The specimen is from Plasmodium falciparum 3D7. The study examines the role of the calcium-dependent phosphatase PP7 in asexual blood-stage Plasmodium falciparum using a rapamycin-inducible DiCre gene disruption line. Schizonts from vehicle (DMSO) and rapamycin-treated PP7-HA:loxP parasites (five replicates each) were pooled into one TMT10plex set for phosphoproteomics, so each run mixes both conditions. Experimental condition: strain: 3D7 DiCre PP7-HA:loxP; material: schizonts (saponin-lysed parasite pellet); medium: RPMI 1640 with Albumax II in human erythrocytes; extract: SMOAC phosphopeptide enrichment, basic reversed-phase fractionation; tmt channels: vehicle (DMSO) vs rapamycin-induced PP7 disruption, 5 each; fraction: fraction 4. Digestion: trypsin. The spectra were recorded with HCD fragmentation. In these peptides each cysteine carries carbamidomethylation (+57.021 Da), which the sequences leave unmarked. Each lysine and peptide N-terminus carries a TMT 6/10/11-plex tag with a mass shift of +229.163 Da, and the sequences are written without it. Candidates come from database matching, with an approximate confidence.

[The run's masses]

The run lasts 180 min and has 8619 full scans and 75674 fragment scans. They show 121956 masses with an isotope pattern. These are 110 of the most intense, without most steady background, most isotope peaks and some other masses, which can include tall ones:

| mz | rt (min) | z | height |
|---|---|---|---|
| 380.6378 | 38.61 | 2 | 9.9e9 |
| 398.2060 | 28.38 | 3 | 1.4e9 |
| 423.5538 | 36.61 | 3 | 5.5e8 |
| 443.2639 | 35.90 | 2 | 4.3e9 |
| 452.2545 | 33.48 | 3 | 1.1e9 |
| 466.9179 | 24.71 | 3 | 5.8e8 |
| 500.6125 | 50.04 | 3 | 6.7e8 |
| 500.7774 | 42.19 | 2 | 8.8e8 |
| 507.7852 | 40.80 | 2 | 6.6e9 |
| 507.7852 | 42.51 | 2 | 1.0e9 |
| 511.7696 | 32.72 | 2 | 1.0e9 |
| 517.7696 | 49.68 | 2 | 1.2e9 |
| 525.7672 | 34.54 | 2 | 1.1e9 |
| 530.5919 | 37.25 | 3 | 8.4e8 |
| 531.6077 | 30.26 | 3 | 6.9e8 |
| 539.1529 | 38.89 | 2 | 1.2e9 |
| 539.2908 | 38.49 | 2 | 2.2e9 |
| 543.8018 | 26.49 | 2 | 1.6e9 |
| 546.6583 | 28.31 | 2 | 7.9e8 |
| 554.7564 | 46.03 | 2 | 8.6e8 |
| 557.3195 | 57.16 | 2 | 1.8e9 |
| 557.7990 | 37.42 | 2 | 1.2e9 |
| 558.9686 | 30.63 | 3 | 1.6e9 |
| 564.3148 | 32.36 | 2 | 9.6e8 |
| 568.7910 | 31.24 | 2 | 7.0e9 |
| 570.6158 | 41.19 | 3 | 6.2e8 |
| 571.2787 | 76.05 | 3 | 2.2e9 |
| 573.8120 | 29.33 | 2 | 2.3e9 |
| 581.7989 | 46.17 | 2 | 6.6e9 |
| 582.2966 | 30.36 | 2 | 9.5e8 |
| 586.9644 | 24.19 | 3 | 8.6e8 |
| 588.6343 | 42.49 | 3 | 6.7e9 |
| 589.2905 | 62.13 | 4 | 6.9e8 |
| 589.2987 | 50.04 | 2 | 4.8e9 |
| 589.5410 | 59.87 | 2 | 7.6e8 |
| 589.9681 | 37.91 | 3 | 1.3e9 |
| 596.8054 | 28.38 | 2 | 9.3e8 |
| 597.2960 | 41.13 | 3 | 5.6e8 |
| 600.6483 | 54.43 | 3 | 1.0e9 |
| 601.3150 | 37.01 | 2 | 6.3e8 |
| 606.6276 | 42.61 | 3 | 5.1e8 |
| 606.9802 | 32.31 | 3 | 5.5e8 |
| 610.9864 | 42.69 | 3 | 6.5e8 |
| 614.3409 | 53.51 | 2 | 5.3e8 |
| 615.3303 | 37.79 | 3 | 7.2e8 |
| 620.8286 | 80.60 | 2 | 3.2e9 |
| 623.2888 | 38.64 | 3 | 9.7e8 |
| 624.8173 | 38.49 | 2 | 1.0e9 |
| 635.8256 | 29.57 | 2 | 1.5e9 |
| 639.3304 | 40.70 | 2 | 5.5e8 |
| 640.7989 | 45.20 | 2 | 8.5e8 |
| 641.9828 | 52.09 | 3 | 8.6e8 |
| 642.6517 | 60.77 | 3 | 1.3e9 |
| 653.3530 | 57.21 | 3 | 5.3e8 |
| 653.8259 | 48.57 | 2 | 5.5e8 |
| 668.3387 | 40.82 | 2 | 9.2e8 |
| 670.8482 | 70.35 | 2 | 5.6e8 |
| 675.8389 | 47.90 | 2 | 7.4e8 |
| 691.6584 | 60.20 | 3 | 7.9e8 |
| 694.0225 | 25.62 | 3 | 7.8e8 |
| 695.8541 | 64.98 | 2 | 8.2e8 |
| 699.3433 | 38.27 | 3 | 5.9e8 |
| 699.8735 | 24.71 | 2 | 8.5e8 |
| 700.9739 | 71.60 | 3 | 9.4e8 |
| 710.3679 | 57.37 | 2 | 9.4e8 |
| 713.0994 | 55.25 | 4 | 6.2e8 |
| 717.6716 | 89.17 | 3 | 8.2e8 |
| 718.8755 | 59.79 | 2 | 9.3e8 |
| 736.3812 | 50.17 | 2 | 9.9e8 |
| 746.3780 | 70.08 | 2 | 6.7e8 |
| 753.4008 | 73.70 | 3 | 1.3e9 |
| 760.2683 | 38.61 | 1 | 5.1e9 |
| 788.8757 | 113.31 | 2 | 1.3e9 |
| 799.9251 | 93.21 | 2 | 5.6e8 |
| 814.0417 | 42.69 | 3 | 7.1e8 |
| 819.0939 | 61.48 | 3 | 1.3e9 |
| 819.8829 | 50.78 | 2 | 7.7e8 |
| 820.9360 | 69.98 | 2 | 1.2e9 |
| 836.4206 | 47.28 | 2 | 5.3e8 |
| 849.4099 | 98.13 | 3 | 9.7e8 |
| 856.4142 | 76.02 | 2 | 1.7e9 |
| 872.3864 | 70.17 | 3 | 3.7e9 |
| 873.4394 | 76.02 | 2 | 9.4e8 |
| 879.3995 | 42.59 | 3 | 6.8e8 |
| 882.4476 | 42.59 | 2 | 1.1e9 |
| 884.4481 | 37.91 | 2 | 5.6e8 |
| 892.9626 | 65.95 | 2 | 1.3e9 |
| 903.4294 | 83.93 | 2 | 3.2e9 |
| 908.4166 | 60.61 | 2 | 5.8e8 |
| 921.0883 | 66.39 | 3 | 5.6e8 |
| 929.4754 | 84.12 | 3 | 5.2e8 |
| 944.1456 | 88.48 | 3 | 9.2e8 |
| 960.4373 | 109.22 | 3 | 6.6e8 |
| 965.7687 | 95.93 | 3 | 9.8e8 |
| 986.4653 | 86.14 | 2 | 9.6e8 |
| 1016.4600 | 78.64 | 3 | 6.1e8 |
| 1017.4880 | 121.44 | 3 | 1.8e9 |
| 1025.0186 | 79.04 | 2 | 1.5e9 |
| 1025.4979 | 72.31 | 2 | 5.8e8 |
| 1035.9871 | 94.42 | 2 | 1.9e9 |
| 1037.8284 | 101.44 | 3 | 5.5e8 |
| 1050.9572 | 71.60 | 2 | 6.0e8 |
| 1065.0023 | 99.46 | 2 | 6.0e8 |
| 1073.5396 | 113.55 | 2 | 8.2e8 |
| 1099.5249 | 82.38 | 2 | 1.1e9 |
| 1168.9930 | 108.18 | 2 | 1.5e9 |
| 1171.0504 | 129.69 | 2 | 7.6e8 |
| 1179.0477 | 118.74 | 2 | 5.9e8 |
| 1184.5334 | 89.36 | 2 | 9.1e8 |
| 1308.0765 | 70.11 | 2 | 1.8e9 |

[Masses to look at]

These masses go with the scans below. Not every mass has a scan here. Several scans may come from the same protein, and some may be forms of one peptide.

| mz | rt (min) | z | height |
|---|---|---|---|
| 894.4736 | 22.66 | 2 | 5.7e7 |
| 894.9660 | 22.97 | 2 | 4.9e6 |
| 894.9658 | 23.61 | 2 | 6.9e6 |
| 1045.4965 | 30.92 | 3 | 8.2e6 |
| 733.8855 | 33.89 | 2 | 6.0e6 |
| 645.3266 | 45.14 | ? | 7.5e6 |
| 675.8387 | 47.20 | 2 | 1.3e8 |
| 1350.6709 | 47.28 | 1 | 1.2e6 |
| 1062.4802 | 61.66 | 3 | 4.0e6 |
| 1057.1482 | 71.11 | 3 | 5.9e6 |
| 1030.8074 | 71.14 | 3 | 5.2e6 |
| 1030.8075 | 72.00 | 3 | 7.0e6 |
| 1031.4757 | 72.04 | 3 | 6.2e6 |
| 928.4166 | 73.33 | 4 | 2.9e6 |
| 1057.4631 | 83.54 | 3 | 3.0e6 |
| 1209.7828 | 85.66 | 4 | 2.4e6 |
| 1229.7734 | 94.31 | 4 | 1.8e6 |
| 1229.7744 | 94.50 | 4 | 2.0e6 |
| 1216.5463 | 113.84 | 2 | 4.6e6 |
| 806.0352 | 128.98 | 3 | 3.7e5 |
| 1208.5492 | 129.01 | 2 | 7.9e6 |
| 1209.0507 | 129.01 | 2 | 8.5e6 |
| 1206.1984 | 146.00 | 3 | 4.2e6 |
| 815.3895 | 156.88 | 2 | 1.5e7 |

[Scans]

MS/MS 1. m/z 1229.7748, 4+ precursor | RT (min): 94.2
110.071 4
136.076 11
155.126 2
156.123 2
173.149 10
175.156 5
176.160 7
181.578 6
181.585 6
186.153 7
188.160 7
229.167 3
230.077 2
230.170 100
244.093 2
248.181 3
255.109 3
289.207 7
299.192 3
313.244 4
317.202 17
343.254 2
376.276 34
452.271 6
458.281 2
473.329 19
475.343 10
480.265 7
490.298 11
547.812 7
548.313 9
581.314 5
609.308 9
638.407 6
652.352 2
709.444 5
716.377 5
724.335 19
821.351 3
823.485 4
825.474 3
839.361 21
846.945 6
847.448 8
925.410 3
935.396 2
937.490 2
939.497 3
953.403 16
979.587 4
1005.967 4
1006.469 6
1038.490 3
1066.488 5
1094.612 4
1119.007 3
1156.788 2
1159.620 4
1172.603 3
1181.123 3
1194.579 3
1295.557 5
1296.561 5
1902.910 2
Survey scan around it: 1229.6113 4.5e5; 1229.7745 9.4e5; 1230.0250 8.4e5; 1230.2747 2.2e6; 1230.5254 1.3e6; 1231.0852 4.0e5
Identified fragments: y1 +K at 376.276; y2 +V at 475.343; y3 +Y at 638.407; y4 +A at 709.444; y5 +N at 823.485; y6 +R at 979.587; y6²⁺ at 490.298; y7 +D at 1094.612; y7²⁺ at 547.812; y12²⁺ at 846.945; b1 +S at 317.202; b2 +Y at 480.265; b3 +E at 609.308; b4 +D at 724.335; b5 +D at 839.361; b6 +N at 953.403; b7 +I at 1066.488; b9 +ND at 1295.557; b13²⁺ at 1005.967; b5-H2O at 821.351; b6-H2O at 935.396; a1 at 289.207; a2 at 452.271; a3 at 581.314; a6 at 925.410; a7 at 1038.490; internal DN at 230.077; internal NE at 244.093; internal DNEK at 716.377; imm. Y at 136.076; intact tag at 230.170; y7²⁺ 13C at 548.313; y12²⁺ 13C at 847.448; b13²⁺ 13C at 1006.469; b9 13C at 1296.561
What it could be:
1. SYEDDNINDNEKDSSS[Phospho]PS[Phospho]YS[Phospho]YDINQQDDRNAYVK, 0.10
2. SYEDDNINDNEKDSS[Phospho]S[Phospho]PSYS[Phospho]YDINQQDDRNAYVK, 0.10
3. SYEDDNINDNEKDSS[Phospho]S[Phospho]PS[Phospho]YSYDINQQDDRNAYVK, 0.05
4. SYEDDNINDNEKDS[Phospho]SS[Phospho]PSYS[Phospho]YDINQQDDRNAYVK, 0.05
5. another sequence or form, 0.70
From: Uncharacterized protein (PF3D7_1469800, Q8IKD9), if the peptide is right

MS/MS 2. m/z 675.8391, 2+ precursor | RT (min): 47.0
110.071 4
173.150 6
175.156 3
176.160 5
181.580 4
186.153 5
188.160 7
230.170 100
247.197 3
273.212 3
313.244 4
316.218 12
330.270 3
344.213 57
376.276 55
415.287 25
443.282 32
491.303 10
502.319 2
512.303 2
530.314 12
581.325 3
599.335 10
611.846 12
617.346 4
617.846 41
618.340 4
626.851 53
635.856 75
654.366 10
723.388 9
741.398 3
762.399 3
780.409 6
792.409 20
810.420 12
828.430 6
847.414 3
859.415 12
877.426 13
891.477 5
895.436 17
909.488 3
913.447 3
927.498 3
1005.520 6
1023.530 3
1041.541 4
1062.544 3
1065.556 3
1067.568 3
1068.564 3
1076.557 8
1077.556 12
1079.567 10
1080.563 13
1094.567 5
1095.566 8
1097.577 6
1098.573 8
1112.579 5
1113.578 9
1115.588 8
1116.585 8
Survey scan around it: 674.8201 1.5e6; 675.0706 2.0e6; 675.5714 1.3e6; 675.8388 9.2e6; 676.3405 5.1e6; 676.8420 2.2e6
Identified fragments: y1 +K at 376.276; y2 +D at 491.303; y3 +Y at 654.366; b1 +N at 344.213; b2 +V at 443.282; b3 +S at 530.314; y4-H3PO4 at 723.388; y5-H3PO4 at 810.420; y6-H3PO4 at 909.488; b3-H2O at 512.303; b4-H3PO4 at 599.335; b5-H3PO4 at 762.399; b6-H3PO4 at 877.426; a1 at 316.218; a2 at 415.287; a3 at 502.319; p-H3PO4²⁺ at 626.851; intact tag at 230.170
What it could be:
1. NVSS[Phospho]YDK, 0.85
2. NVS[Phospho]SYDK, 0.10
From: Peptidyl-prolyl cis-trans isomerase (PF3D7_1423200, Q8ILM0)

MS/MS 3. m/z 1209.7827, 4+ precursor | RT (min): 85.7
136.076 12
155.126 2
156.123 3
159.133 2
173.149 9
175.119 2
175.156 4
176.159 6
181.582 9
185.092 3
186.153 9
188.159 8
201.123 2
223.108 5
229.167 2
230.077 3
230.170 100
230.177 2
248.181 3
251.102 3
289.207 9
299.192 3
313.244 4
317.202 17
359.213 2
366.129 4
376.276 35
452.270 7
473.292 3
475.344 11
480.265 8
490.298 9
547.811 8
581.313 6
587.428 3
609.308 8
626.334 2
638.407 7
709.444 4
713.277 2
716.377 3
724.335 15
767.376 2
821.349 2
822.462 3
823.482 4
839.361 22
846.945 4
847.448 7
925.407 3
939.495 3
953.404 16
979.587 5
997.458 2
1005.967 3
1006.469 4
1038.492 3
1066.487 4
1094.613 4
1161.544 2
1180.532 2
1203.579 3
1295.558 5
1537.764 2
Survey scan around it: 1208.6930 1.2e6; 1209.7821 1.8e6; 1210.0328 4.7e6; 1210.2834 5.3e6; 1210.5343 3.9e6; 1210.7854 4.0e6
Identified fragments: y1 +K at 376.276; y2 +V at 475.344; y3 +Y at 638.407; y4 +A at 709.444; y5 +N at 823.482; y6 +R at 979.587; y6²⁺ at 490.298; y7 +D at 1094.613; y7²⁺ at 547.811; y12²⁺ at 846.945; b1 +S at 317.202; b2 +Y at 480.265; b3 +E at 609.308; b4 +D at 724.335; b5 +D at 839.361; b6 +N at 953.404; b7 +I at 1066.487; b8 +N at 1180.532; b9 +D at 1295.558; b13²⁺ at 1005.967; b5-H2O at 821.349; b13-NH3²⁺ at 997.458; a1 at 289.207; a2 at 452.270; a3 at 581.313; a6 at 925.407; a7 at 1038.492; internal PS at 185.092; internal SY-CO at 223.108; internal DN at 230.077; internal SY at 251.102; internal KD at 473.292; internal DNEK at 716.377; imm. Y at 136.076; intact tag at 230.170; y12²⁺ 13C at 847.448; b13²⁺ 13C at 1006.469
What it could be:
1. SYEDDNINDNEKDSSS[Phospho]PSYS[Phospho]YDINQQDDRNAYVK, 0.15
2. SYEDDNINDNEKDSSS[Phospho]PS[Phospho]YSYDINQQDDRNAYVK, 0.15
3. SYEDDNINDNEKDSS[Phospho]S[Phospho]PSYSYDINQQDDRNAYVK, 0.10
4. SYEDDNINDNEKDS[Phospho]SS[Phospho]PSYSYDINQQDDRNAYVK, 0.10
5. another sequence or form, 0.50
From: Uncharacterized protein (PF3D7_1469800, Q8IKD9), if the peptide is right

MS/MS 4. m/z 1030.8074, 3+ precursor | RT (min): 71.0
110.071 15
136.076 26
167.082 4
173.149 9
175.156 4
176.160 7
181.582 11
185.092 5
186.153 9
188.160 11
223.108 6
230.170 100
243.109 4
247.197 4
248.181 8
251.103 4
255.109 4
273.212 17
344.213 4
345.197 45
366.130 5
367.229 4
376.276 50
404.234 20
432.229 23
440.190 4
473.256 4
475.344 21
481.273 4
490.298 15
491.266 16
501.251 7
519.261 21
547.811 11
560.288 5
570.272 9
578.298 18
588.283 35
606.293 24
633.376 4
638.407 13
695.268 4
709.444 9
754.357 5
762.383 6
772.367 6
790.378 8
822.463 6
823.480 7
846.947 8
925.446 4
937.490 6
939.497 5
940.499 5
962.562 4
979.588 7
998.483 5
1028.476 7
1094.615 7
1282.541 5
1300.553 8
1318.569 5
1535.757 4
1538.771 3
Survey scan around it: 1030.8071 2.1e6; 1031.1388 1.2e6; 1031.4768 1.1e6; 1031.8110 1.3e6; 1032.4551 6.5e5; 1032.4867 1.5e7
Identified fragments: y1 +K at 376.276; y2 +V at 475.344; y3 +Y at 638.407; y4 +A at 709.444; y5 +N at 823.480; y6 +R at 979.588; y6²⁺ at 490.298; y7 +D at 1094.615; y7²⁺ at 547.811; y12²⁺ at 846.947; b1 +D at 345.197; b2 +S at 432.229; b3 +S at 519.261; b4 +S at 606.293; b6 +PS at 790.378; y6-NH3 at 962.562; b3-H2O at 501.251; b4-H2O at 588.283; b6-H2O at 772.367; b10-H3PO4 at 1300.553; a2 at 404.234; a3 at 491.266; a4 at 578.298; a6 at 762.383; internal SP-H2O at 167.082; internal SP at 185.092; internal SY-CO at 223.108; internal NQ at 243.109; internal SY at 251.103; imm. Y at 136.076; intact tag at 230.170
What it could be:
1. DSSSPSYS[Phospho]YDINQQDDRNAYVK, 0.90
2. DSSSPS[Phospho]YSYDINQQDDRNAYVK, 0.05
From: Uncharacterized protein (PF3D7_1469800, Q8IKD9)

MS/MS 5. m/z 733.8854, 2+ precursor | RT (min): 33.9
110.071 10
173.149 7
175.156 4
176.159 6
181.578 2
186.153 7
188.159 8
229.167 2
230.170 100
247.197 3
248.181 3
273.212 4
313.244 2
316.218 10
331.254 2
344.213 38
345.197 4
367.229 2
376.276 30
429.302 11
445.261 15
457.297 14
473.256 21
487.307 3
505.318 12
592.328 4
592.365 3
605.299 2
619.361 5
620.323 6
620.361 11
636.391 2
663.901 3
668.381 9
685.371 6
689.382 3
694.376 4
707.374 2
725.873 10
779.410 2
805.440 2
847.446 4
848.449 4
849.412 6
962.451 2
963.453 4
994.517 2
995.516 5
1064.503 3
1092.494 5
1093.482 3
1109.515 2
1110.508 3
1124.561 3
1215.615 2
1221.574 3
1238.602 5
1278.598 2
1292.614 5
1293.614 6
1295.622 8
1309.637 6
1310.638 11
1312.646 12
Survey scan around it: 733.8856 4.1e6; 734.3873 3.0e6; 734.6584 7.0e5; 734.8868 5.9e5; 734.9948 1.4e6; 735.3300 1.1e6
Identified fragments: y1 +K at 376.276; y2 +E at 505.318; y3 +N at 619.361; y5 +NN at 847.446; y6 +F at 994.517; b1 +N at 344.213; b2 +E at 473.256; b3 +F at 620.323; b6 +NNN at 962.451; y2-H2O at 487.307; a1 at 316.218; a2 at 445.261; a3 at 592.328; intact tag at 230.170; y5 13C at 848.449
What it could be:
1. NEFNNNEK, 0.99
From: GPI-anchored micronemal antigen (PF3D7_0828800, Q8IBB9)

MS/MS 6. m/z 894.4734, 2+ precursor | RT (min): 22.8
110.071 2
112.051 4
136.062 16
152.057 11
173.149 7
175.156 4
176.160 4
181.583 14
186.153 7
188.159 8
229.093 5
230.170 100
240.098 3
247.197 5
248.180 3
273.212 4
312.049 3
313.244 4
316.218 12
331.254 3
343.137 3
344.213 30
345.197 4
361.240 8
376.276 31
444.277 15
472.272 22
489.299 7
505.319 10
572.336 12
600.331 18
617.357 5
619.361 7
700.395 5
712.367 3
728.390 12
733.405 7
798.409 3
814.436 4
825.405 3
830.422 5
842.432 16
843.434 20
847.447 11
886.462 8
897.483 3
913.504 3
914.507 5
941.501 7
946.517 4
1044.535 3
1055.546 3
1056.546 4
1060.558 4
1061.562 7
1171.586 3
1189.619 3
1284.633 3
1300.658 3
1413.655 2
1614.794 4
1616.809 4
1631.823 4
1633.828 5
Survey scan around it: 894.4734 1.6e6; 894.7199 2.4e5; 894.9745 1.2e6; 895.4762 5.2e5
Identified fragments: y1 +K at 376.276; y2 +E at 505.319; y3 +N at 619.361; y4 +N at 733.405; y5 +N at 847.447; y6 +V at 946.517; y7 +N at 1060.558; b1 +N at 344.213; b2 +Q at 472.272; b3 +Q at 600.331; b4 +Q at 728.390; b5 +N at 842.432; b6 +V at 941.501; b7 +N at 1055.546; y5-NH3 at 830.422; y8-NH3 at 1171.586; b5-NH3 at 825.405; a1 at 316.218; a2 at 444.277; a3 at 572.336; a4 at 700.395; a5 at 814.436; a6 at 913.504; internal NN at 229.093; internal NNN at 343.137; intact tag at 230.170; b7 13C at 1056.546
What it could be:
1. NQQQNVNNNEK, 0.99
From: GPI-anchored micronemal antigen (PF3D7_0828800, Q8IBB9)

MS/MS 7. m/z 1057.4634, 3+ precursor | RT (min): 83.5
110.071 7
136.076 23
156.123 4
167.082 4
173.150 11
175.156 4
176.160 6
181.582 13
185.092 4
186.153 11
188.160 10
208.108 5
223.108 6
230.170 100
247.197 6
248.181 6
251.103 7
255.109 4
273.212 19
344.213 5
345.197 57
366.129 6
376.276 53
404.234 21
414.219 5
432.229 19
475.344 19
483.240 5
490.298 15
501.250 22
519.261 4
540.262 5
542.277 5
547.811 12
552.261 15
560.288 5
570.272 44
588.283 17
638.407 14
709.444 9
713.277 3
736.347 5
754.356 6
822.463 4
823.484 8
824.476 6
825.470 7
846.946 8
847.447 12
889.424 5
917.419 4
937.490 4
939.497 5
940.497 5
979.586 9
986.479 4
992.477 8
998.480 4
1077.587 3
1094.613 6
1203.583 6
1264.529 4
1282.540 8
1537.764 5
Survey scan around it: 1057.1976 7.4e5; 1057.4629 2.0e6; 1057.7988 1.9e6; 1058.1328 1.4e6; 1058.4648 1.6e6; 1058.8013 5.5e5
Identified fragments: y1 +K at 376.276; y2 +V at 475.344; y3 +Y at 638.407; y4 +A at 709.444; y5 +N at 823.484; y6 +R at 979.586; y6²⁺ at 490.298; y7 +D at 1094.613; y7²⁺ at 547.811; y12²⁺ at 846.946; b1 +D at 345.197; b2 +S at 432.229; b3 +S at 519.261; y7-NH3 at 1077.587; b2-H2O at 414.219; b3-H2O at 501.250; b4-H3PO4 at 588.283; a2 at 404.234; internal PS-H2O at 167.082; internal PS at 185.092; internal SY-CO at 223.108; internal SY at 251.103; internal SYD at 366.129; imm. Y at 136.076; intact tag at 230.170; y12²⁺ 13C at 847.447
What it could be:
1. DSSS[Phospho]PSY[Phospho]SYDINQQDDRNAYVK, 0.30
2. DSSS[Phospho]PSYS[Phospho]YDINQQDDRNAYVK, 0.25
3. DSSS[Phospho]PS[Phospho]YSYDINQQDDRNAYVK, 0.25
4. DSSS[Phospho]PSYSY[Phospho]DINQQDDRNAYVK, 0.10
From: Uncharacterized protein (PF3D7_1469800, Q8IKD9)

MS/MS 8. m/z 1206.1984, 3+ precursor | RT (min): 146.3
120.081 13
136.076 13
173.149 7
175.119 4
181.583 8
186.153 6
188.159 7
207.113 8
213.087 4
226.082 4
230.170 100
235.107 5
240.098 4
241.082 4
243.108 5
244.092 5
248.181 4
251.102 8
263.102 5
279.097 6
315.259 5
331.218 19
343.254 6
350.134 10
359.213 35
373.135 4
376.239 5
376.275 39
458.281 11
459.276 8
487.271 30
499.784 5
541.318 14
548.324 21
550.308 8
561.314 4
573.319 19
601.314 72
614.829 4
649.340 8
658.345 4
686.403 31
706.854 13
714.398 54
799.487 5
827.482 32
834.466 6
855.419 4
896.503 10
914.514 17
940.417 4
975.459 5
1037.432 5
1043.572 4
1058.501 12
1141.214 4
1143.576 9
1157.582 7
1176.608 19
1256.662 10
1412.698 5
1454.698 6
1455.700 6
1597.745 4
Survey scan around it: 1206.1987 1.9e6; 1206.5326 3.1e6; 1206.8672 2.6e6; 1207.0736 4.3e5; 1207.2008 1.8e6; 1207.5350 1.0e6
Identified fragments: y1 +K at 376.275; y3 +GD at 548.324; y6²⁺ +FFR at 499.784; y7²⁺ +T at 550.308; y8²⁺ +E at 614.829; b1 +E at 359.213; b2 +Q at 487.271; b3 +N at 601.314; b4 +L at 714.398; b5 +L at 827.482; b6 +S at 914.514; b8 +FD at 1176.608; b10 +YD at 1454.698; y5-NH3 at 834.466; y9-H3PO4²⁺ at 649.340; y10-H3PO4 at 1412.698; y10-H3PO4²⁺ at 706.854; b6-H2O at 896.503; b7-H2O at 1043.572; a1 at 331.218; a2 at 459.276; a3 at 573.319; a4 at 686.403; a5 at 799.487; internal SF-CO at 207.113; internal SF at 235.107; internal QN at 243.108; internal DQ at 244.092; internal DY-CO at 251.102; internal FD at 263.102; internal DY at 279.097; internal SFD at 350.134; internal DQE at 373.135; imm. F at 120.081; imm. Y at 136.076; intact tag at 230.170; b10 13C at 1455.700
What it could be:
1. EQNLLSFDYDQEIS[Phospho]DDS[Phospho]ETFFRGDK, 0.90
2. EQNLLSFDY[Phospho]DQEISDDS[Phospho]ETFFRGDK, 0.05
From: Peptidyl-prolyl cis-trans isomerase (PF3D7_1423200, Q8ILM0)

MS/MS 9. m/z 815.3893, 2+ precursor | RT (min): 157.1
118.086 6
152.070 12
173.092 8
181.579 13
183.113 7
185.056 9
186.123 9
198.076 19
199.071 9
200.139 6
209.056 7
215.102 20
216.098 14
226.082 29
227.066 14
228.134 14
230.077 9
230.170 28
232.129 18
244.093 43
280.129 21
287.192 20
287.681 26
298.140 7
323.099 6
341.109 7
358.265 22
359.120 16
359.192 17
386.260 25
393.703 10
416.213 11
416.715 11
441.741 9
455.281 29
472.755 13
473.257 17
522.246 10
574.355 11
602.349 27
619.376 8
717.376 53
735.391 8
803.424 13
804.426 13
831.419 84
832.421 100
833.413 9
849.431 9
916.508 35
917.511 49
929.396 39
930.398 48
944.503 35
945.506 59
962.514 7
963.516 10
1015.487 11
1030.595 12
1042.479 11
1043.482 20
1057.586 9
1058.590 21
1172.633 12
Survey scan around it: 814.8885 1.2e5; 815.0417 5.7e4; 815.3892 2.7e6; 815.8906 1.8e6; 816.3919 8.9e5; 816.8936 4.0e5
Identified fragments: y1 +V at 118.086; y2 +N at 232.129; b1 +G at 287.192; b2 +V at 386.260; b6 at 929.396; b7 +L at 1042.479; y2-NH3 at 215.102; b3-H3PO4 at 455.281; b4-H3PO4 at 602.349; b5-H3PO4 at 717.376; b6-H3PO4 at 831.419; b7-H3PO4 at 944.503; b8-H3PO4 at 1057.586; a2 at 358.265; intact tag at 230.170
What it could be:
1. GVS[Phospho]FDNLLNENV, 0.99
From: ER lumen protein retaining receptor 1, putative (PF3D7_1330400.1, Q8IE22)

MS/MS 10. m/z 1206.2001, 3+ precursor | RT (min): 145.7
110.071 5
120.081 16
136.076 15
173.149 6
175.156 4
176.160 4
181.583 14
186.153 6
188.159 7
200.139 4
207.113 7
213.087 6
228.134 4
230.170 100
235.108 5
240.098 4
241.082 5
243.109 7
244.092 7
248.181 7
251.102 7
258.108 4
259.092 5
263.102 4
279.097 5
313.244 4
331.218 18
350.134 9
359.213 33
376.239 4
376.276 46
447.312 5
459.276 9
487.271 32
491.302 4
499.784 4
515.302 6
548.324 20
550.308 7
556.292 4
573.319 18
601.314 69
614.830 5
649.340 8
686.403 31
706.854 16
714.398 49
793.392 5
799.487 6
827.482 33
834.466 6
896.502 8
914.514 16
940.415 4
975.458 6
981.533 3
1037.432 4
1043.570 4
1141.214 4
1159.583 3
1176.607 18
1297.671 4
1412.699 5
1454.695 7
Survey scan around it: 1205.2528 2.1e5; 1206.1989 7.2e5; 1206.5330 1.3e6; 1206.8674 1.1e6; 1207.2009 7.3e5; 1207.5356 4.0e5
Same precursor as scan 8. Shared peaks include that scan's b6, b8, b10, y1, y3, y6²⁺, y7²⁺ and y8²⁺.
Identified fragments: y1 +K at 376.276; y2 +D at 491.302; y3 +G at 548.324; y6²⁺ +FFR at 499.784; y7²⁺ +T at 550.308; y8²⁺ +E at 614.830; b1 +E at 359.213; b2 +Q at 487.271; b3 +N at 601.314; b4 +L at 714.398; b5 +L at 827.482; b6 +S at 914.514; b8 +FD at 1176.607; b10 +YD at 1454.695; y5-NH3 at 834.466; y6-NH3 at 981.533; y9-H3PO4 at 1297.671; y9-H3PO4²⁺ at 649.340; y10-H3PO4 at 1412.699; y10-H3PO4²⁺ at 706.854; b6-H2O at 896.502; b7-H2O at 1043.570; b8-NH3 at 1159.583; a1 at 331.218; a2 at 459.276; a3 at 573.319; a4 at 686.403; a5 at 799.487; internal NL-CO at 200.139; internal SF-CO at 207.113; internal NL at 228.134; internal SF at 235.108; internal QE-H2O at 240.098; internal QN at 243.109; internal DQ at 244.092; internal DY-CO at 251.102; internal QE at 258.108; internal FD at 263.102; internal DY at 279.097; internal SFD at 350.134; imm. F at 120.081; imm. Y at 136.076; intact tag at 230.170
What it could be:
1. EQNLLSFDYDQEIS[Phospho]DDS[Phospho]ETFFRGDK, 0.90
2. EQNLLSFDY[Phospho]DQEISDDS[Phospho]ETFFRGDK, 0.05
From: Peptidyl-prolyl cis-trans isomerase (PF3D7_1423200, Q8ILM0)

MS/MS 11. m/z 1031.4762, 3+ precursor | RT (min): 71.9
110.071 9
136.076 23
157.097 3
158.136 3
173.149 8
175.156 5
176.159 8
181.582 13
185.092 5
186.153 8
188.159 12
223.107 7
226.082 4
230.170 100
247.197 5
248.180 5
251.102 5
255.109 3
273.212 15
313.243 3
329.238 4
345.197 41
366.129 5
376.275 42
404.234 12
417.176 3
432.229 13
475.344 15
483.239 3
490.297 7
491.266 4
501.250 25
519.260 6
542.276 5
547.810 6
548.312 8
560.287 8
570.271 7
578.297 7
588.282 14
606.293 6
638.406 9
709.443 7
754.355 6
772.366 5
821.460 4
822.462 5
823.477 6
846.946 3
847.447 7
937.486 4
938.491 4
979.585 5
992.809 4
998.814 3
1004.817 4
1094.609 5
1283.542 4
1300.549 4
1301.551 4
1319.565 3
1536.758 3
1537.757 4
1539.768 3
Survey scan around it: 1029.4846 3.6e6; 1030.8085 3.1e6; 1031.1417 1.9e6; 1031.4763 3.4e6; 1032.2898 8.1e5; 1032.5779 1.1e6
Identified fragments: y1 +K at 376.275; y2 +V at 475.344; y3 +Y at 638.406; y4 +A at 709.443; y6 +RN at 979.585; y6²⁺ at 490.297; y7 +D at 1094.609; y7²⁺ at 547.810; y12²⁺ at 846.946; b1 +D at 345.197; b2 +S at 432.229; b3 +S at 519.260; b4 +S at 606.293; b3-H2O at 501.250; b4-H2O at 588.282; b6-H3PO4 at 772.366; b10-H3PO4 at 1300.549; a2 at 404.234; a3 at 491.266; a4 at 578.297; internal SP-CO at 157.097; internal SP at 185.092; internal YS-CO at 223.107; internal YS at 251.102; internal SYD at 366.129; imm. Y at 136.076; intact tag at 230.170; y7²⁺ 13C at 548.312; y12²⁺ 13C at 847.447; b10-H3PO4 13C at 1301.551
What it could be:
1. DSSSPS[Phospho]YSYDINQQDDRNAYVK picked at isotope +2, 0.65
2. DSSSPSYS[Phospho]YDINQQDDRNAYVK picked at isotope +2, 0.25
3. DSSS[Phospho]PSYSYDINQQDDRNAYVK picked at isotope +2, 0.10
From: Uncharacterized protein (PF3D7_1469800, Q8IKD9)

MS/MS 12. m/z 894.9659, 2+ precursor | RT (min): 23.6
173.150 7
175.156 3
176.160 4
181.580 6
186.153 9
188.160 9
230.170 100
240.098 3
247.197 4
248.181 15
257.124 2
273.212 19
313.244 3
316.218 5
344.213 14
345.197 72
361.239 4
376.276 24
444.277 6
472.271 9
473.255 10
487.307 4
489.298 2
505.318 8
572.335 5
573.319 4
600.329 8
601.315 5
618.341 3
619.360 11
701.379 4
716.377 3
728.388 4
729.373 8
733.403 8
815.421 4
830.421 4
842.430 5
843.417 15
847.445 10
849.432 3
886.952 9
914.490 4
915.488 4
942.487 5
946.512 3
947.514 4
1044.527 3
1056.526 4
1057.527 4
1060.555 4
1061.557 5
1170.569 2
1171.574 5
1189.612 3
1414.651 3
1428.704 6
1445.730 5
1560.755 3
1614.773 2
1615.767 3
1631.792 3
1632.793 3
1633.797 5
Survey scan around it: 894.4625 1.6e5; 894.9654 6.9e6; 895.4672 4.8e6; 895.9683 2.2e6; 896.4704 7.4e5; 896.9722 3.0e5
Identified fragments: y1 +K at 376.276; y2 +E at 505.318; y3 +N at 619.360; y4 +N at 733.403; y5 +N at 847.445; y6 +V at 946.512; y7 +N at 1060.555; y10 +QQQ[Deamidated] at 1445.730; b1 +N at 344.213; b2 +Q at 472.271; b3 +Q at 600.329; b4 +Q[Deamidated] at 729.373; b5 +N at 843.417; b6 +V at 942.487; b7 +N at 1056.526; b8 +N at 1170.569; y2-H2O at 487.307; y4-NH3 at 716.377; y5-NH3 at 830.421; y10-NH3 at 1428.704; a1 at 316.218; a2 at 444.277; a3 at 572.335; a4 at 701.379; a5 at 815.421; a6 at 914.490; intact tag at 230.170; a6 13C at 915.488; y6 13C at 947.514; b7 13C at 1057.527
What it could be:
1. NQQQ[Deamidated]NVNNNEK, 0.40
2. NQQQN[Deamidated]VNNNEK, 0.25
3. NQQ[Deamidated]QNVNNNEK, 0.15
4. NQ[Deamidated]QQNVNNNEK, 0.10
From: GPI-anchored micronemal antigen (PF3D7_0828800, Q8IBB9)

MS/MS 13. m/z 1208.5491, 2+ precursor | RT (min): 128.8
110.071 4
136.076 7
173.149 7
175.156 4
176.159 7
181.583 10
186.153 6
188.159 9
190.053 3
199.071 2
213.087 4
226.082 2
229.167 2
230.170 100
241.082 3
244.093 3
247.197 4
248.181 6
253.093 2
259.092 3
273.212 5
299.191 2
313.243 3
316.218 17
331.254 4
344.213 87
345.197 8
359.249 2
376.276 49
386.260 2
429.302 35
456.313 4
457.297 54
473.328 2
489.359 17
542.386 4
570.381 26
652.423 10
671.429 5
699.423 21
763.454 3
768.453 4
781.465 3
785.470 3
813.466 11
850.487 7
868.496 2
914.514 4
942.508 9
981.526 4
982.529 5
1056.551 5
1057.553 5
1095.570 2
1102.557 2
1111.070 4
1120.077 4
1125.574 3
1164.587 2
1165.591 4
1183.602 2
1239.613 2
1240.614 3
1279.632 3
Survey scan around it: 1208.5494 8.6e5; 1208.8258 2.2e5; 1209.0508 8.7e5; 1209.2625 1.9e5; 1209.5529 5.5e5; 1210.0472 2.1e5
Identified fragments: y1 +K at 376.276; y2 +I at 489.359; y3 +Y at 652.423; y4 +E at 781.465; b1 +N at 344.213; b2 +I at 457.297; b3 +L at 570.381; b4 +E at 699.423; b5 +N at 813.466; b6 +E at 942.508; b7 +N at 1056.551; y1-NH3 at 359.249; y4-H2O at 763.454; y5-H3PO4 at 850.487; y6-H3PO4 at 981.526; y7-H3PO4 at 1095.570; b8-H3PO4 at 1125.574; b9-H3PO4 at 1239.613; a1 at 316.218; a2 at 429.302; a3 at 542.386; a4 at 671.429; a5 at 785.470; a6 at 914.514; internal EN-H2O at 226.082; internal EN at 244.093; imm. Y at 136.076; intact tag at 230.170; y6-H3PO4 13C at 982.529; b7 13C at 1057.553; b9-H3PO4 13C at 1240.614
What it could be:
1. NILENENS[Phospho]NMS[Phospho]EYIK, 0.99
From: Uncharacterized protein (PF3D7_1469800, Q8IKD9)

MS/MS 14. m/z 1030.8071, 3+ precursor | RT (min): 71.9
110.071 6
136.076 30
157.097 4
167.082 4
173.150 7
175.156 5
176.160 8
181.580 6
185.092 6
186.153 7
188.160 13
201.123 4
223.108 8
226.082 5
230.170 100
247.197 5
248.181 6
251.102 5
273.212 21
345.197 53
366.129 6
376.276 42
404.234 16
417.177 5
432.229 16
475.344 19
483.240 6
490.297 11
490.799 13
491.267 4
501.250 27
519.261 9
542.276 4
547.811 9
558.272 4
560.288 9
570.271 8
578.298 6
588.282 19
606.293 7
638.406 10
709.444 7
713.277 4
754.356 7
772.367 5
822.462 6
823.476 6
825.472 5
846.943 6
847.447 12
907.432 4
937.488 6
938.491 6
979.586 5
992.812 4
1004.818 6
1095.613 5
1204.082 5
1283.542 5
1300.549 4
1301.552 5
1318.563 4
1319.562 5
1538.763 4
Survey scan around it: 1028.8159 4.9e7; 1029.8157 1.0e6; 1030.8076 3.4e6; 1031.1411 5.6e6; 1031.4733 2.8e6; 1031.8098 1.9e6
Same precursor as scan 4. A modification may sit on another residue here, which would move the fragments between the two sites. Recurring here: that scan's y1, y2, y3, y4, y6, y6²⁺, y7²⁺ and y12²⁺.
Identified fragments: y1 +K at 376.276; y2 +V at 475.344; y3 +Y at 638.406; y4 +A at 709.444; y6 +RN at 979.586; y6²⁺ at 490.297; y7²⁺ +D at 547.811; y12²⁺ at 846.943; b1 +D at 345.197; b2 +S at 432.229; b3 +S at 519.261; b4 +S at 606.293; b3-H2O at 501.250; b4-H2O at 588.282; b6-H3PO4 at 772.367; b10-H3PO4 at 1300.549; a2 at 404.234; a3 at 491.267; a4 at 578.298; internal SP-CO at 157.097; internal SP-H2O at 167.082; internal SP at 185.092; internal YS-CO at 223.108; internal YS at 251.102; internal SYD at 366.129; imm. Y at 136.076; intact tag at 230.170; y6²⁺ 13C at 490.799; b10-H3PO4 13C at 1301.552
What it could be:
1. DSSSPS[Phospho]YSYDINQQDDRNAYVK, 0.60
2. DSSSPSYS[Phospho]YDINQQDDRNAYVK, 0.25
3. DSSS[Phospho]PSYSYDINQQDDRNAYVK, 0.15
From: Uncharacterized protein (PF3D7_1469800, Q8IKD9)

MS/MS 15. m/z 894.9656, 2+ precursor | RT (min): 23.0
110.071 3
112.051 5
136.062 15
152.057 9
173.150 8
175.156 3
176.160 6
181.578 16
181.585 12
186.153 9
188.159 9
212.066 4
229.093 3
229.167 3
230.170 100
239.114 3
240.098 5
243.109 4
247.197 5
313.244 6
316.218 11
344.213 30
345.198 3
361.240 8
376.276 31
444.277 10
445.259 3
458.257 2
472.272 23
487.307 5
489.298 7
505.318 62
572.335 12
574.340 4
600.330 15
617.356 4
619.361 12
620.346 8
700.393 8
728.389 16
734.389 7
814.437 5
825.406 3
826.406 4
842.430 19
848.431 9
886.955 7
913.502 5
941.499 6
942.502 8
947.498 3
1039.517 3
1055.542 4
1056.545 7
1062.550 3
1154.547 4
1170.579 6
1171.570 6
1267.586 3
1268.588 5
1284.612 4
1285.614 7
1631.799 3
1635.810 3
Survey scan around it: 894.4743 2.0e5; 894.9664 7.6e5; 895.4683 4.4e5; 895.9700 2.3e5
Against scan 6, the neutral mass is about 0.98 Da heavier. The peaks in common include scan 6's b2, b3, b4, b5, b6, b7, y1 and y2. Moved by the same mass: that scan's y3 to 620.346, y4 to 734.389, y5 to 848.431, y6 to 947.498.
Identified fragments: y1 +K at 376.276; y2 +E at 505.318; y3 +N[Deamidated] at 620.346; y4 +N at 734.389; y5 +N at 848.431; y6 +V at 947.498; b1 +N at 344.213; b2 +Q at 472.272; b3 +Q at 600.330; b4 +Q at 728.389; b5 +N at 842.430; b6 +V at 941.499; b7 +N at 1055.542; b9 +NN[Deamidated] at 1284.612; y2-H2O at 487.307; b5-NH3 at 825.406; b9-NH3 at 1267.586; a1 at 316.218; a2 at 444.277; a3 at 572.335; a4 at 700.393; a5 at 814.437; a6 at 913.502; internal NN at 229.093; internal QN at 243.109; intact tag at 230.170; b9-NH3 13C at 1268.588
What it could be:
1. NQQQNVNNN[Deamidated]EK, 0.65
2. NQQQNVNN[Deamidated]NEK, 0.35
From: GPI-anchored micronemal antigen (PF3D7_0828800, Q8IBB9)

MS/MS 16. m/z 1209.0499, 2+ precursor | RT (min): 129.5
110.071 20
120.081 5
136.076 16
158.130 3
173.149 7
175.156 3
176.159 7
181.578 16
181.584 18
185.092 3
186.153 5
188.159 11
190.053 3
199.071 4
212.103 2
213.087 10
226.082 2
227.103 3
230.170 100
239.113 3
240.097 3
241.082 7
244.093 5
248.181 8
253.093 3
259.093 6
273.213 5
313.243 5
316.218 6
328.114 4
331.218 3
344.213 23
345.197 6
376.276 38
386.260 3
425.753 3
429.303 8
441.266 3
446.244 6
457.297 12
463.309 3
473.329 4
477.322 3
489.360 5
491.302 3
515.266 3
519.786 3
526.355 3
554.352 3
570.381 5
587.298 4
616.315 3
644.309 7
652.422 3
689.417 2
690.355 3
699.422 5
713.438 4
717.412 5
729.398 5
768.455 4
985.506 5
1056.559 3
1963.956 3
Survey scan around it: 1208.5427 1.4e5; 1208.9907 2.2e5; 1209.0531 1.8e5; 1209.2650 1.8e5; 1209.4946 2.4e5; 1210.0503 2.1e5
Identified fragments: y1 +K at 376.276; y2 +I at 489.360; y3 +Y at 652.422; b1 +N at 344.213; b2 +I at 457.297; b3 +L at 570.381; b4 +E at 699.422; b7 +NEN at 1056.559; a1 at 316.218; a2 at 429.303; imm. Y at 136.076; intact tag at 230.170
What it could be:
1. NILENENS[Phospho]NMS[Phospho]EYIK picked at isotope +1, 0.90
From: Uncharacterized protein (PF3D7_1469800, Q8IKD9)

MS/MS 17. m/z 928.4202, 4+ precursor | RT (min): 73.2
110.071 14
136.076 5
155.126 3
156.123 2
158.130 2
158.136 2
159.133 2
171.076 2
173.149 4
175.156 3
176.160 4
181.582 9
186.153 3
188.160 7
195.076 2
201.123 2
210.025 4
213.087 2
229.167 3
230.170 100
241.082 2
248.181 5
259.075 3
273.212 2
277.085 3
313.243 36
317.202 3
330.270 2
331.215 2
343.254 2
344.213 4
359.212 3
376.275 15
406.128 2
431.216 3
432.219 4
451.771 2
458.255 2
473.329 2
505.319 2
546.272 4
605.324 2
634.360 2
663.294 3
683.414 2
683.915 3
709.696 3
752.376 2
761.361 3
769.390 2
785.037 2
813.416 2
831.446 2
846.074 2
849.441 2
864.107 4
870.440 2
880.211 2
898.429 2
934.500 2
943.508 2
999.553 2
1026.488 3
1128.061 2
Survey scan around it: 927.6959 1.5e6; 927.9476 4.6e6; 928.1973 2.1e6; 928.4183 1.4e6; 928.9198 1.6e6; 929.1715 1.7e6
Identified fragments: nothing assigned
What it could be: not identified

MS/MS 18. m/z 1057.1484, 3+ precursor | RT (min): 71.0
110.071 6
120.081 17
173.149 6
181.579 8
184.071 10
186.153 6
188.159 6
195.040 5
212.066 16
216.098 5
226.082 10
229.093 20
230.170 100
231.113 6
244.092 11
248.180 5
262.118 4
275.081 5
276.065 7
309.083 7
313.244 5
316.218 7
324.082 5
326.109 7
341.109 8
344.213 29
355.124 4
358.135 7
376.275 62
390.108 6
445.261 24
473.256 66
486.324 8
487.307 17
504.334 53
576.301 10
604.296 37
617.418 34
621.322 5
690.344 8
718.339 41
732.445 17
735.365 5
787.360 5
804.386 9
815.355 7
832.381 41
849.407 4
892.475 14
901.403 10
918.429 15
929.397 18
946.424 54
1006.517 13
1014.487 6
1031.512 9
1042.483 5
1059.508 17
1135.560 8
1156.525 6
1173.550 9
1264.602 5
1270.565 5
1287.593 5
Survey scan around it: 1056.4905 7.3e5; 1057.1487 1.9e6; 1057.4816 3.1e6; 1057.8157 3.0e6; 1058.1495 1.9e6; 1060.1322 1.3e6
Identified fragments: y1 +K at 376.275; y2 +Q at 504.334; y3 +I at 617.418; y4 +D at 732.445; y5 +C at 892.475; y6 +N at 1006.517; y7 +E at 1135.560; y8 +E at 1264.602; b1 +N at 344.213; b2 +E at 473.256; b3 +M at 604.296; b4 +N at 718.339; b5 +N at 832.381; b6 +N at 946.424; b7 +L at 1059.508; b8 +N at 1173.550; b9 +N at 1287.593; y2-H2O at 486.324; y2-NH3 at 487.307; b5-NH3 at 815.355; b6-NH3 at 929.397; b7-NH3 at 1042.483; b8-NH3 at 1156.525; b9-NH3 at 1270.565; a1 at 316.218; a2 at 445.261; a3 at 576.301; a4 at 690.344; a5 at 804.386; a6 at 918.429; a7 at 1031.512; internal NE-CO at 216.098; internal NE-H2O at 226.082; internal NN at 229.093; internal NE at 244.092; internal FN at 262.118; internal NC at 275.081; internal CD at 276.065; internal NNE at 358.135; internal NCD at 390.108; imm. F at 120.081; intact tag at 230.170
What it could be:
1. NEMNNNLNNEFNNNEENCDIQK, 0.99
From: GPI-anchored micronemal antigen (PF3D7_0828800, Q8IBB9)

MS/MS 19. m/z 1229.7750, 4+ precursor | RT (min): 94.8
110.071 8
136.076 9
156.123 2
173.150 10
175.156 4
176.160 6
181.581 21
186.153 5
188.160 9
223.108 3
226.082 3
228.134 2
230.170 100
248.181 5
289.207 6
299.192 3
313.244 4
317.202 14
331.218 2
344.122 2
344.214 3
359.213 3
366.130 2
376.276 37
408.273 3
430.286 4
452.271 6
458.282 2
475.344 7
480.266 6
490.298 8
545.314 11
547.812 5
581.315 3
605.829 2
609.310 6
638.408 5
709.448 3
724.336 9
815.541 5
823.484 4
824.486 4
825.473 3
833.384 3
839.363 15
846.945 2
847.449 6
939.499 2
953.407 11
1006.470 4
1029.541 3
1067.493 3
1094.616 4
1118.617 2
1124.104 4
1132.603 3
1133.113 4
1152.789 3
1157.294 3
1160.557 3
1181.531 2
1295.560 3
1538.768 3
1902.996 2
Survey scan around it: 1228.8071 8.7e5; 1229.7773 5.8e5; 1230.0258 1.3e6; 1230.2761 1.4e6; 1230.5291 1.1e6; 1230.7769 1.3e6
Identified fragments: y1 +K at 376.276; y2 +V at 475.344; y3 +Y at 638.408; y4 +A at 709.448; y5 +N at 823.484; y6²⁺ +R at 490.298; y7 +D at 1094.616; y7²⁺ at 547.812; y12²⁺ at 846.945; b1 +S at 317.202; b2 +Y at 480.266; b3 +E at 609.310; b4 +D at 724.336; b5 +D at 839.363; b6 +N at 953.407; b9 +IND at 1295.560; a1 at 289.207; a2 at 452.271; a3 at 581.315; internal NDN at 344.122; imm. Y at 136.076; intact tag at 230.170
What it could be:
1. SYEDDNINDNEKDS[Phospho]SS[Phospho]PSYS[Phospho]YDINQQDDRNAYVK, 0.05
2. SYEDDNINDNEKDS[Phospho]SS[Phospho]PS[Phospho]YSYDINQQDDRNAYVK, 0.05
3. SYEDDNINDNEKDS[Phospho]S[Phospho]S[Phospho]PSYSYDINQQDDRNAYVK, 0.05
4. SYEDDNINDNEKDSS[Phospho]S[Phospho]PSYS[Phospho]YDINQQDDRNAYVK, 0.05
5. another sequence or form, 0.80
From: Uncharacterized protein (PF3D7_1469800, Q8IKD9), if the peptide is right

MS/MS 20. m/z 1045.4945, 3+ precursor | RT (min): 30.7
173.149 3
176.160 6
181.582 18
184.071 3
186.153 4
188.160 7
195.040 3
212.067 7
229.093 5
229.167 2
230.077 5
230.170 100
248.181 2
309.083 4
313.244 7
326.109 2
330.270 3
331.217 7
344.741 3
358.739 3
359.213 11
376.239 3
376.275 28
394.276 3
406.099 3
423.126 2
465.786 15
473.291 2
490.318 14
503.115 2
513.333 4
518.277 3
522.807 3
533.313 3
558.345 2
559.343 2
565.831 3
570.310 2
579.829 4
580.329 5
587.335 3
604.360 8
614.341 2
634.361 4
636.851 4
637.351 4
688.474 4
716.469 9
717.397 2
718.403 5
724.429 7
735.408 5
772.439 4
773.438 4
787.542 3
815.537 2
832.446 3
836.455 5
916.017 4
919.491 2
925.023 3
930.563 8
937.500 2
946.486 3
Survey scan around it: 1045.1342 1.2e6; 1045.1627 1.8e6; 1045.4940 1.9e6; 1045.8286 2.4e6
Identified fragments: y1 +K at 376.275; y2 +N at 490.318; y3 +N at 604.360; y4 +N at 718.403; y5 +N at 832.446; y6 +N at 946.486; b1 +E at 359.213; b2 +K at 716.469; b2²⁺ at 358.739; b3 +V at 815.537; b4 +D at 930.563; b4²⁺ at 465.786; b5²⁺ +N at 522.807; b6²⁺ +N at 579.829; b7²⁺ +N at 636.851; y2-NH3 at 473.291; y3-NH3 at 587.335; a1 at 331.217; a2 at 688.474; a3 at 787.542; intact tag at 230.170; b6²⁺ 13C at 580.329; b7²⁺ 13C at 637.351
What it could be:
1. EKVDNNNNNDDNNNDNNNNNK picked at isotope +1, 0.90
From: Histone acetyltransferase (PF3D7_1118600, Q8III2)

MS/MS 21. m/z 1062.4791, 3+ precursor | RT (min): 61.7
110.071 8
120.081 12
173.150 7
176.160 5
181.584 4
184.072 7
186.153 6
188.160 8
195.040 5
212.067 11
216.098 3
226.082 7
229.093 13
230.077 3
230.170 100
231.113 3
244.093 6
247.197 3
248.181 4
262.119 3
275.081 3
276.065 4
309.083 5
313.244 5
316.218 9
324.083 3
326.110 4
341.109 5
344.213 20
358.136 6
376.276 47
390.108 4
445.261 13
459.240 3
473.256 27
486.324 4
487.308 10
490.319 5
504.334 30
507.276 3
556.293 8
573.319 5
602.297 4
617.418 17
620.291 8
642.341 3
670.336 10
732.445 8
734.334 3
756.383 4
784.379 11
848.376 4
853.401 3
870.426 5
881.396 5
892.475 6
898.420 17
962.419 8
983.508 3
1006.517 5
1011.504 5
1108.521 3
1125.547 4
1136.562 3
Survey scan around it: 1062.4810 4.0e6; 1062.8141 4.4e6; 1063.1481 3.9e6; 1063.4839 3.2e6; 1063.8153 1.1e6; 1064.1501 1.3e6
Against scan 18, the neutral mass is about 15.99 Da heavier. Shared peaks include that scan's b1, b2, y1, y2, y3, y4, y5 and y6. Shifted by that mass: scan 18's b3 to 620.291, b4 to 734.334, b5 to 848.376, b6 to 962.419.
Identified fragments: y1 +K at 376.276; y2 +Q at 504.334; y3 +I at 617.418; y4 +D at 732.445; y5 +C at 892.475; y6 +N at 1006.517; b1 +N at 344.213; b2 +E at 473.256; b3 +M[Oxidation] at 620.291; b4 +N at 734.334; b5 +N at 848.376; b6 +N at 962.419; y2-H2O at 486.324; y2-NH3 at 487.308; b3-CH4SO at 556.293; b4-CH4SO at 670.336; b5-CH4SO at 784.379; b6-CH4SO at 898.420; b7-CH4SO at 1011.504; b8-CH4SO at 1125.547; a1 at 316.218; a2 at 445.261; internal NNE at 358.136; internal NCD at 390.108; imm. F at 120.081; intact tag at 230.170
What it could be:
1. NEM[Oxidation]NNNLNNEFNNNEENCDIQK, 0.99
From: GPI-anchored micronemal antigen (PF3D7_0828800, Q8IBB9)

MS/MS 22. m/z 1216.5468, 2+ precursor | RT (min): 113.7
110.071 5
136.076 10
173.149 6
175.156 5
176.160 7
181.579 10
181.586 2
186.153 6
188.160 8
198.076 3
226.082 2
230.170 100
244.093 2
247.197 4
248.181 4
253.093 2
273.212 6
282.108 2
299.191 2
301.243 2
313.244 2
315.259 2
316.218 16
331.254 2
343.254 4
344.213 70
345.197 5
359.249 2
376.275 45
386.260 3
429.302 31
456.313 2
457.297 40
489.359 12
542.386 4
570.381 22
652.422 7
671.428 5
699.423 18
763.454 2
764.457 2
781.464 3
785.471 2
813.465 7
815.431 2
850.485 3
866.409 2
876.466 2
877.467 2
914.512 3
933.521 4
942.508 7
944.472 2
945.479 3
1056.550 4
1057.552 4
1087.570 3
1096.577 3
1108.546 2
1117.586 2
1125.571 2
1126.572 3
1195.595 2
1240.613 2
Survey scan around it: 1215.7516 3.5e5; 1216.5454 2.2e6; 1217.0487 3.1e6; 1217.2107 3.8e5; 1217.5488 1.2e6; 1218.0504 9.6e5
Compared with scan 13, the neutral mass is about 16.00 Da heavier. Recurring here: that scan's b4, b5, b6, b7, y1, y2, y3 and y4.
Identified fragments: y1 +K at 376.275; y2 +I at 489.359; y3 +Y at 652.422; y4 +E at 781.464; b1 +N at 344.213; b2 +I at 457.297; b3 +L at 570.381; b4 +E at 699.423; b5 +N at 813.465; b6 +E at 942.508; b7 +N at 1056.550; y1-NH3 at 359.249; y4-H2O at 763.454; y5-H3PO4 at 850.485; b8-H3PO4 at 1125.571; a1 at 316.218; a2 at 429.302; a3 at 542.386; a4 at 671.428; a5 at 785.471; a6 at 914.512; internal EN-H2O at 226.082; internal EN at 244.093; imm. Y at 136.076; intact tag at 230.170; b7 13C at 1057.552
What it could be:
1. NILENENS[Phospho]NM[Oxidation]S[Phospho]EYIK, 0.99
From: Uncharacterized protein (PF3D7_1469800, Q8IKD9)

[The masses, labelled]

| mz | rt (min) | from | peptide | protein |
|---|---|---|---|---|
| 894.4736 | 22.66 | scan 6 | NQQQNVNNNEK | GPI-anchored micronemal antigen (Q8IBB9) |
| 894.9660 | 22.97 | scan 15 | NQQQNVNNN[Deamidated]EK (site uncertain) | GPI-anchored micronemal antigen (Q8IBB9) |
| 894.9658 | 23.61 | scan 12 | NQQQ[Deamidated]NVNNNEK (site uncertain) | GPI-anchored micronemal antigen (Q8IBB9) |
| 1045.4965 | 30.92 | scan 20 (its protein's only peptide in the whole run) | EKVDNNNNNDDNNNDNNNNNK picked at isotope +1 | Histone acetyltransferase (Q8III2) (rests on one peptide) |
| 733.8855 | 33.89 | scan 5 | NEFNNNEK | GPI-anchored micronemal antigen (Q8IBB9) |
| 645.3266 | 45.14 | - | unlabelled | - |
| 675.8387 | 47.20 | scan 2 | NVSS[Phospho]YDK (site uncertain) | Peptidyl-prolyl cis-trans isomerase (Q8ILM0) |
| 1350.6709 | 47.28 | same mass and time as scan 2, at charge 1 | NVSS[Phospho]YDK (site uncertain) | Peptidyl-prolyl cis-trans isomerase (Q8ILM0) |
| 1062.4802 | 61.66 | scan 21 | NEM[Oxidation]NNNLNNEFNNNEENCDIQK | GPI-anchored micronemal antigen (Q8IBB9) |
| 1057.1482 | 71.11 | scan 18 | NEMNNNLNNEFNNNEENCDIQK | GPI-anchored micronemal antigen (Q8IBB9) |
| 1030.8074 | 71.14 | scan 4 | DSSSPSYS[Phospho]YDINQQDDRNAYVK (site uncertain) | Uncharacterized protein (Q8IKD9) |
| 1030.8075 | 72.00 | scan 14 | DSSSPS[Phospho]YSYDINQQDDRNAYVK (site uncertain) | Uncharacterized protein (Q8IKD9) |
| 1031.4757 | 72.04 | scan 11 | DSSSPS[Phospho]YSYDINQQDDRNAYVK picked at isotope +2 (site uncertain) | Uncharacterized protein (Q8IKD9) |
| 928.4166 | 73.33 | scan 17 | unlabelled | - |
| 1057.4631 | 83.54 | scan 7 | DSSS[Phospho]PSY[Phospho]SYDINQQDDRNAYVK (site uncertain) | Uncharacterized protein (Q8IKD9) |
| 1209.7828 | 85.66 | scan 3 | SYEDDNINDNEKDSSS[Phospho]PSYS[Phospho]YDINQQDDRNAYVK (only a guess) | Uncharacterized protein (Q8IKD9), if the peptide is right |
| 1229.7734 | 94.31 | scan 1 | SYEDDNINDNEKDSSS[Phospho]PS[Phospho]YS[Phospho]YDINQQDDRNAYVK (only a guess) | Uncharacterized protein (Q8IKD9), if the peptide is right |
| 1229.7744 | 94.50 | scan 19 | SYEDDNINDNEKDS[Phospho]SS[Phospho]PSYS[Phospho]YDINQQDDRNAYVK (only a guess) | Uncharacterized protein (Q8IKD9), if the peptide is right |
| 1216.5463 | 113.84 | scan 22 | NILENENS[Phospho]NM[Oxidation]S[Phospho]EYIK | Uncharacterized protein (Q8IKD9) |
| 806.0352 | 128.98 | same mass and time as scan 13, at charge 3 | NILENENS[Phospho]NMS[Phospho]EYIK | Uncharacterized protein (Q8IKD9) |
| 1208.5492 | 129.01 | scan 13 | NILENENS[Phospho]NMS[Phospho]EYIK | Uncharacterized protein (Q8IKD9) |
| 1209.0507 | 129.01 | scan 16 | NILENENS[Phospho]NMS[Phospho]EYIK picked at isotope +1 | Uncharacterized protein (Q8IKD9) |
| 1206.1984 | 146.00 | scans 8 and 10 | EQNLLSFDYDQEIS[Phospho]DDS[Phospho]ETFFRGDK (site uncertain) | Peptidyl-prolyl cis-trans isomerase (Q8ILM0) |
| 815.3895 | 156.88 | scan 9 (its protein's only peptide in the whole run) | GVS[Phospho]FDNLLNENV | ER lumen protein retaining receptor 1, putative (Q8IE22) (rests on one peptide) |

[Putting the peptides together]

- Scans 2, 8 and 10: 2 peptides of Peptidyl-prolyl cis-trans isomerase (PF3D7_1423200, Q8ILM0). These scans cover residues 207-231 and 239-245 of its 446 residues.
- Scans 4, 7, 11, 13, 14, 16 and 22: 2 peptides of Uncharacterized protein (PF3D7_1469800, Q8IKD9). These scans cover residues 97-111 and 128-149 of its 215 residues. Scans 1, 3 and 19 may belong here too.
- Scans 5, 6, 12, 15, 18 and 21: 3 peptides of GPI-anchored micronemal antigen (PF3D7_0828800, Q8IBB9). These scans cover residues 43-72 and 367-377 of its 738 residues.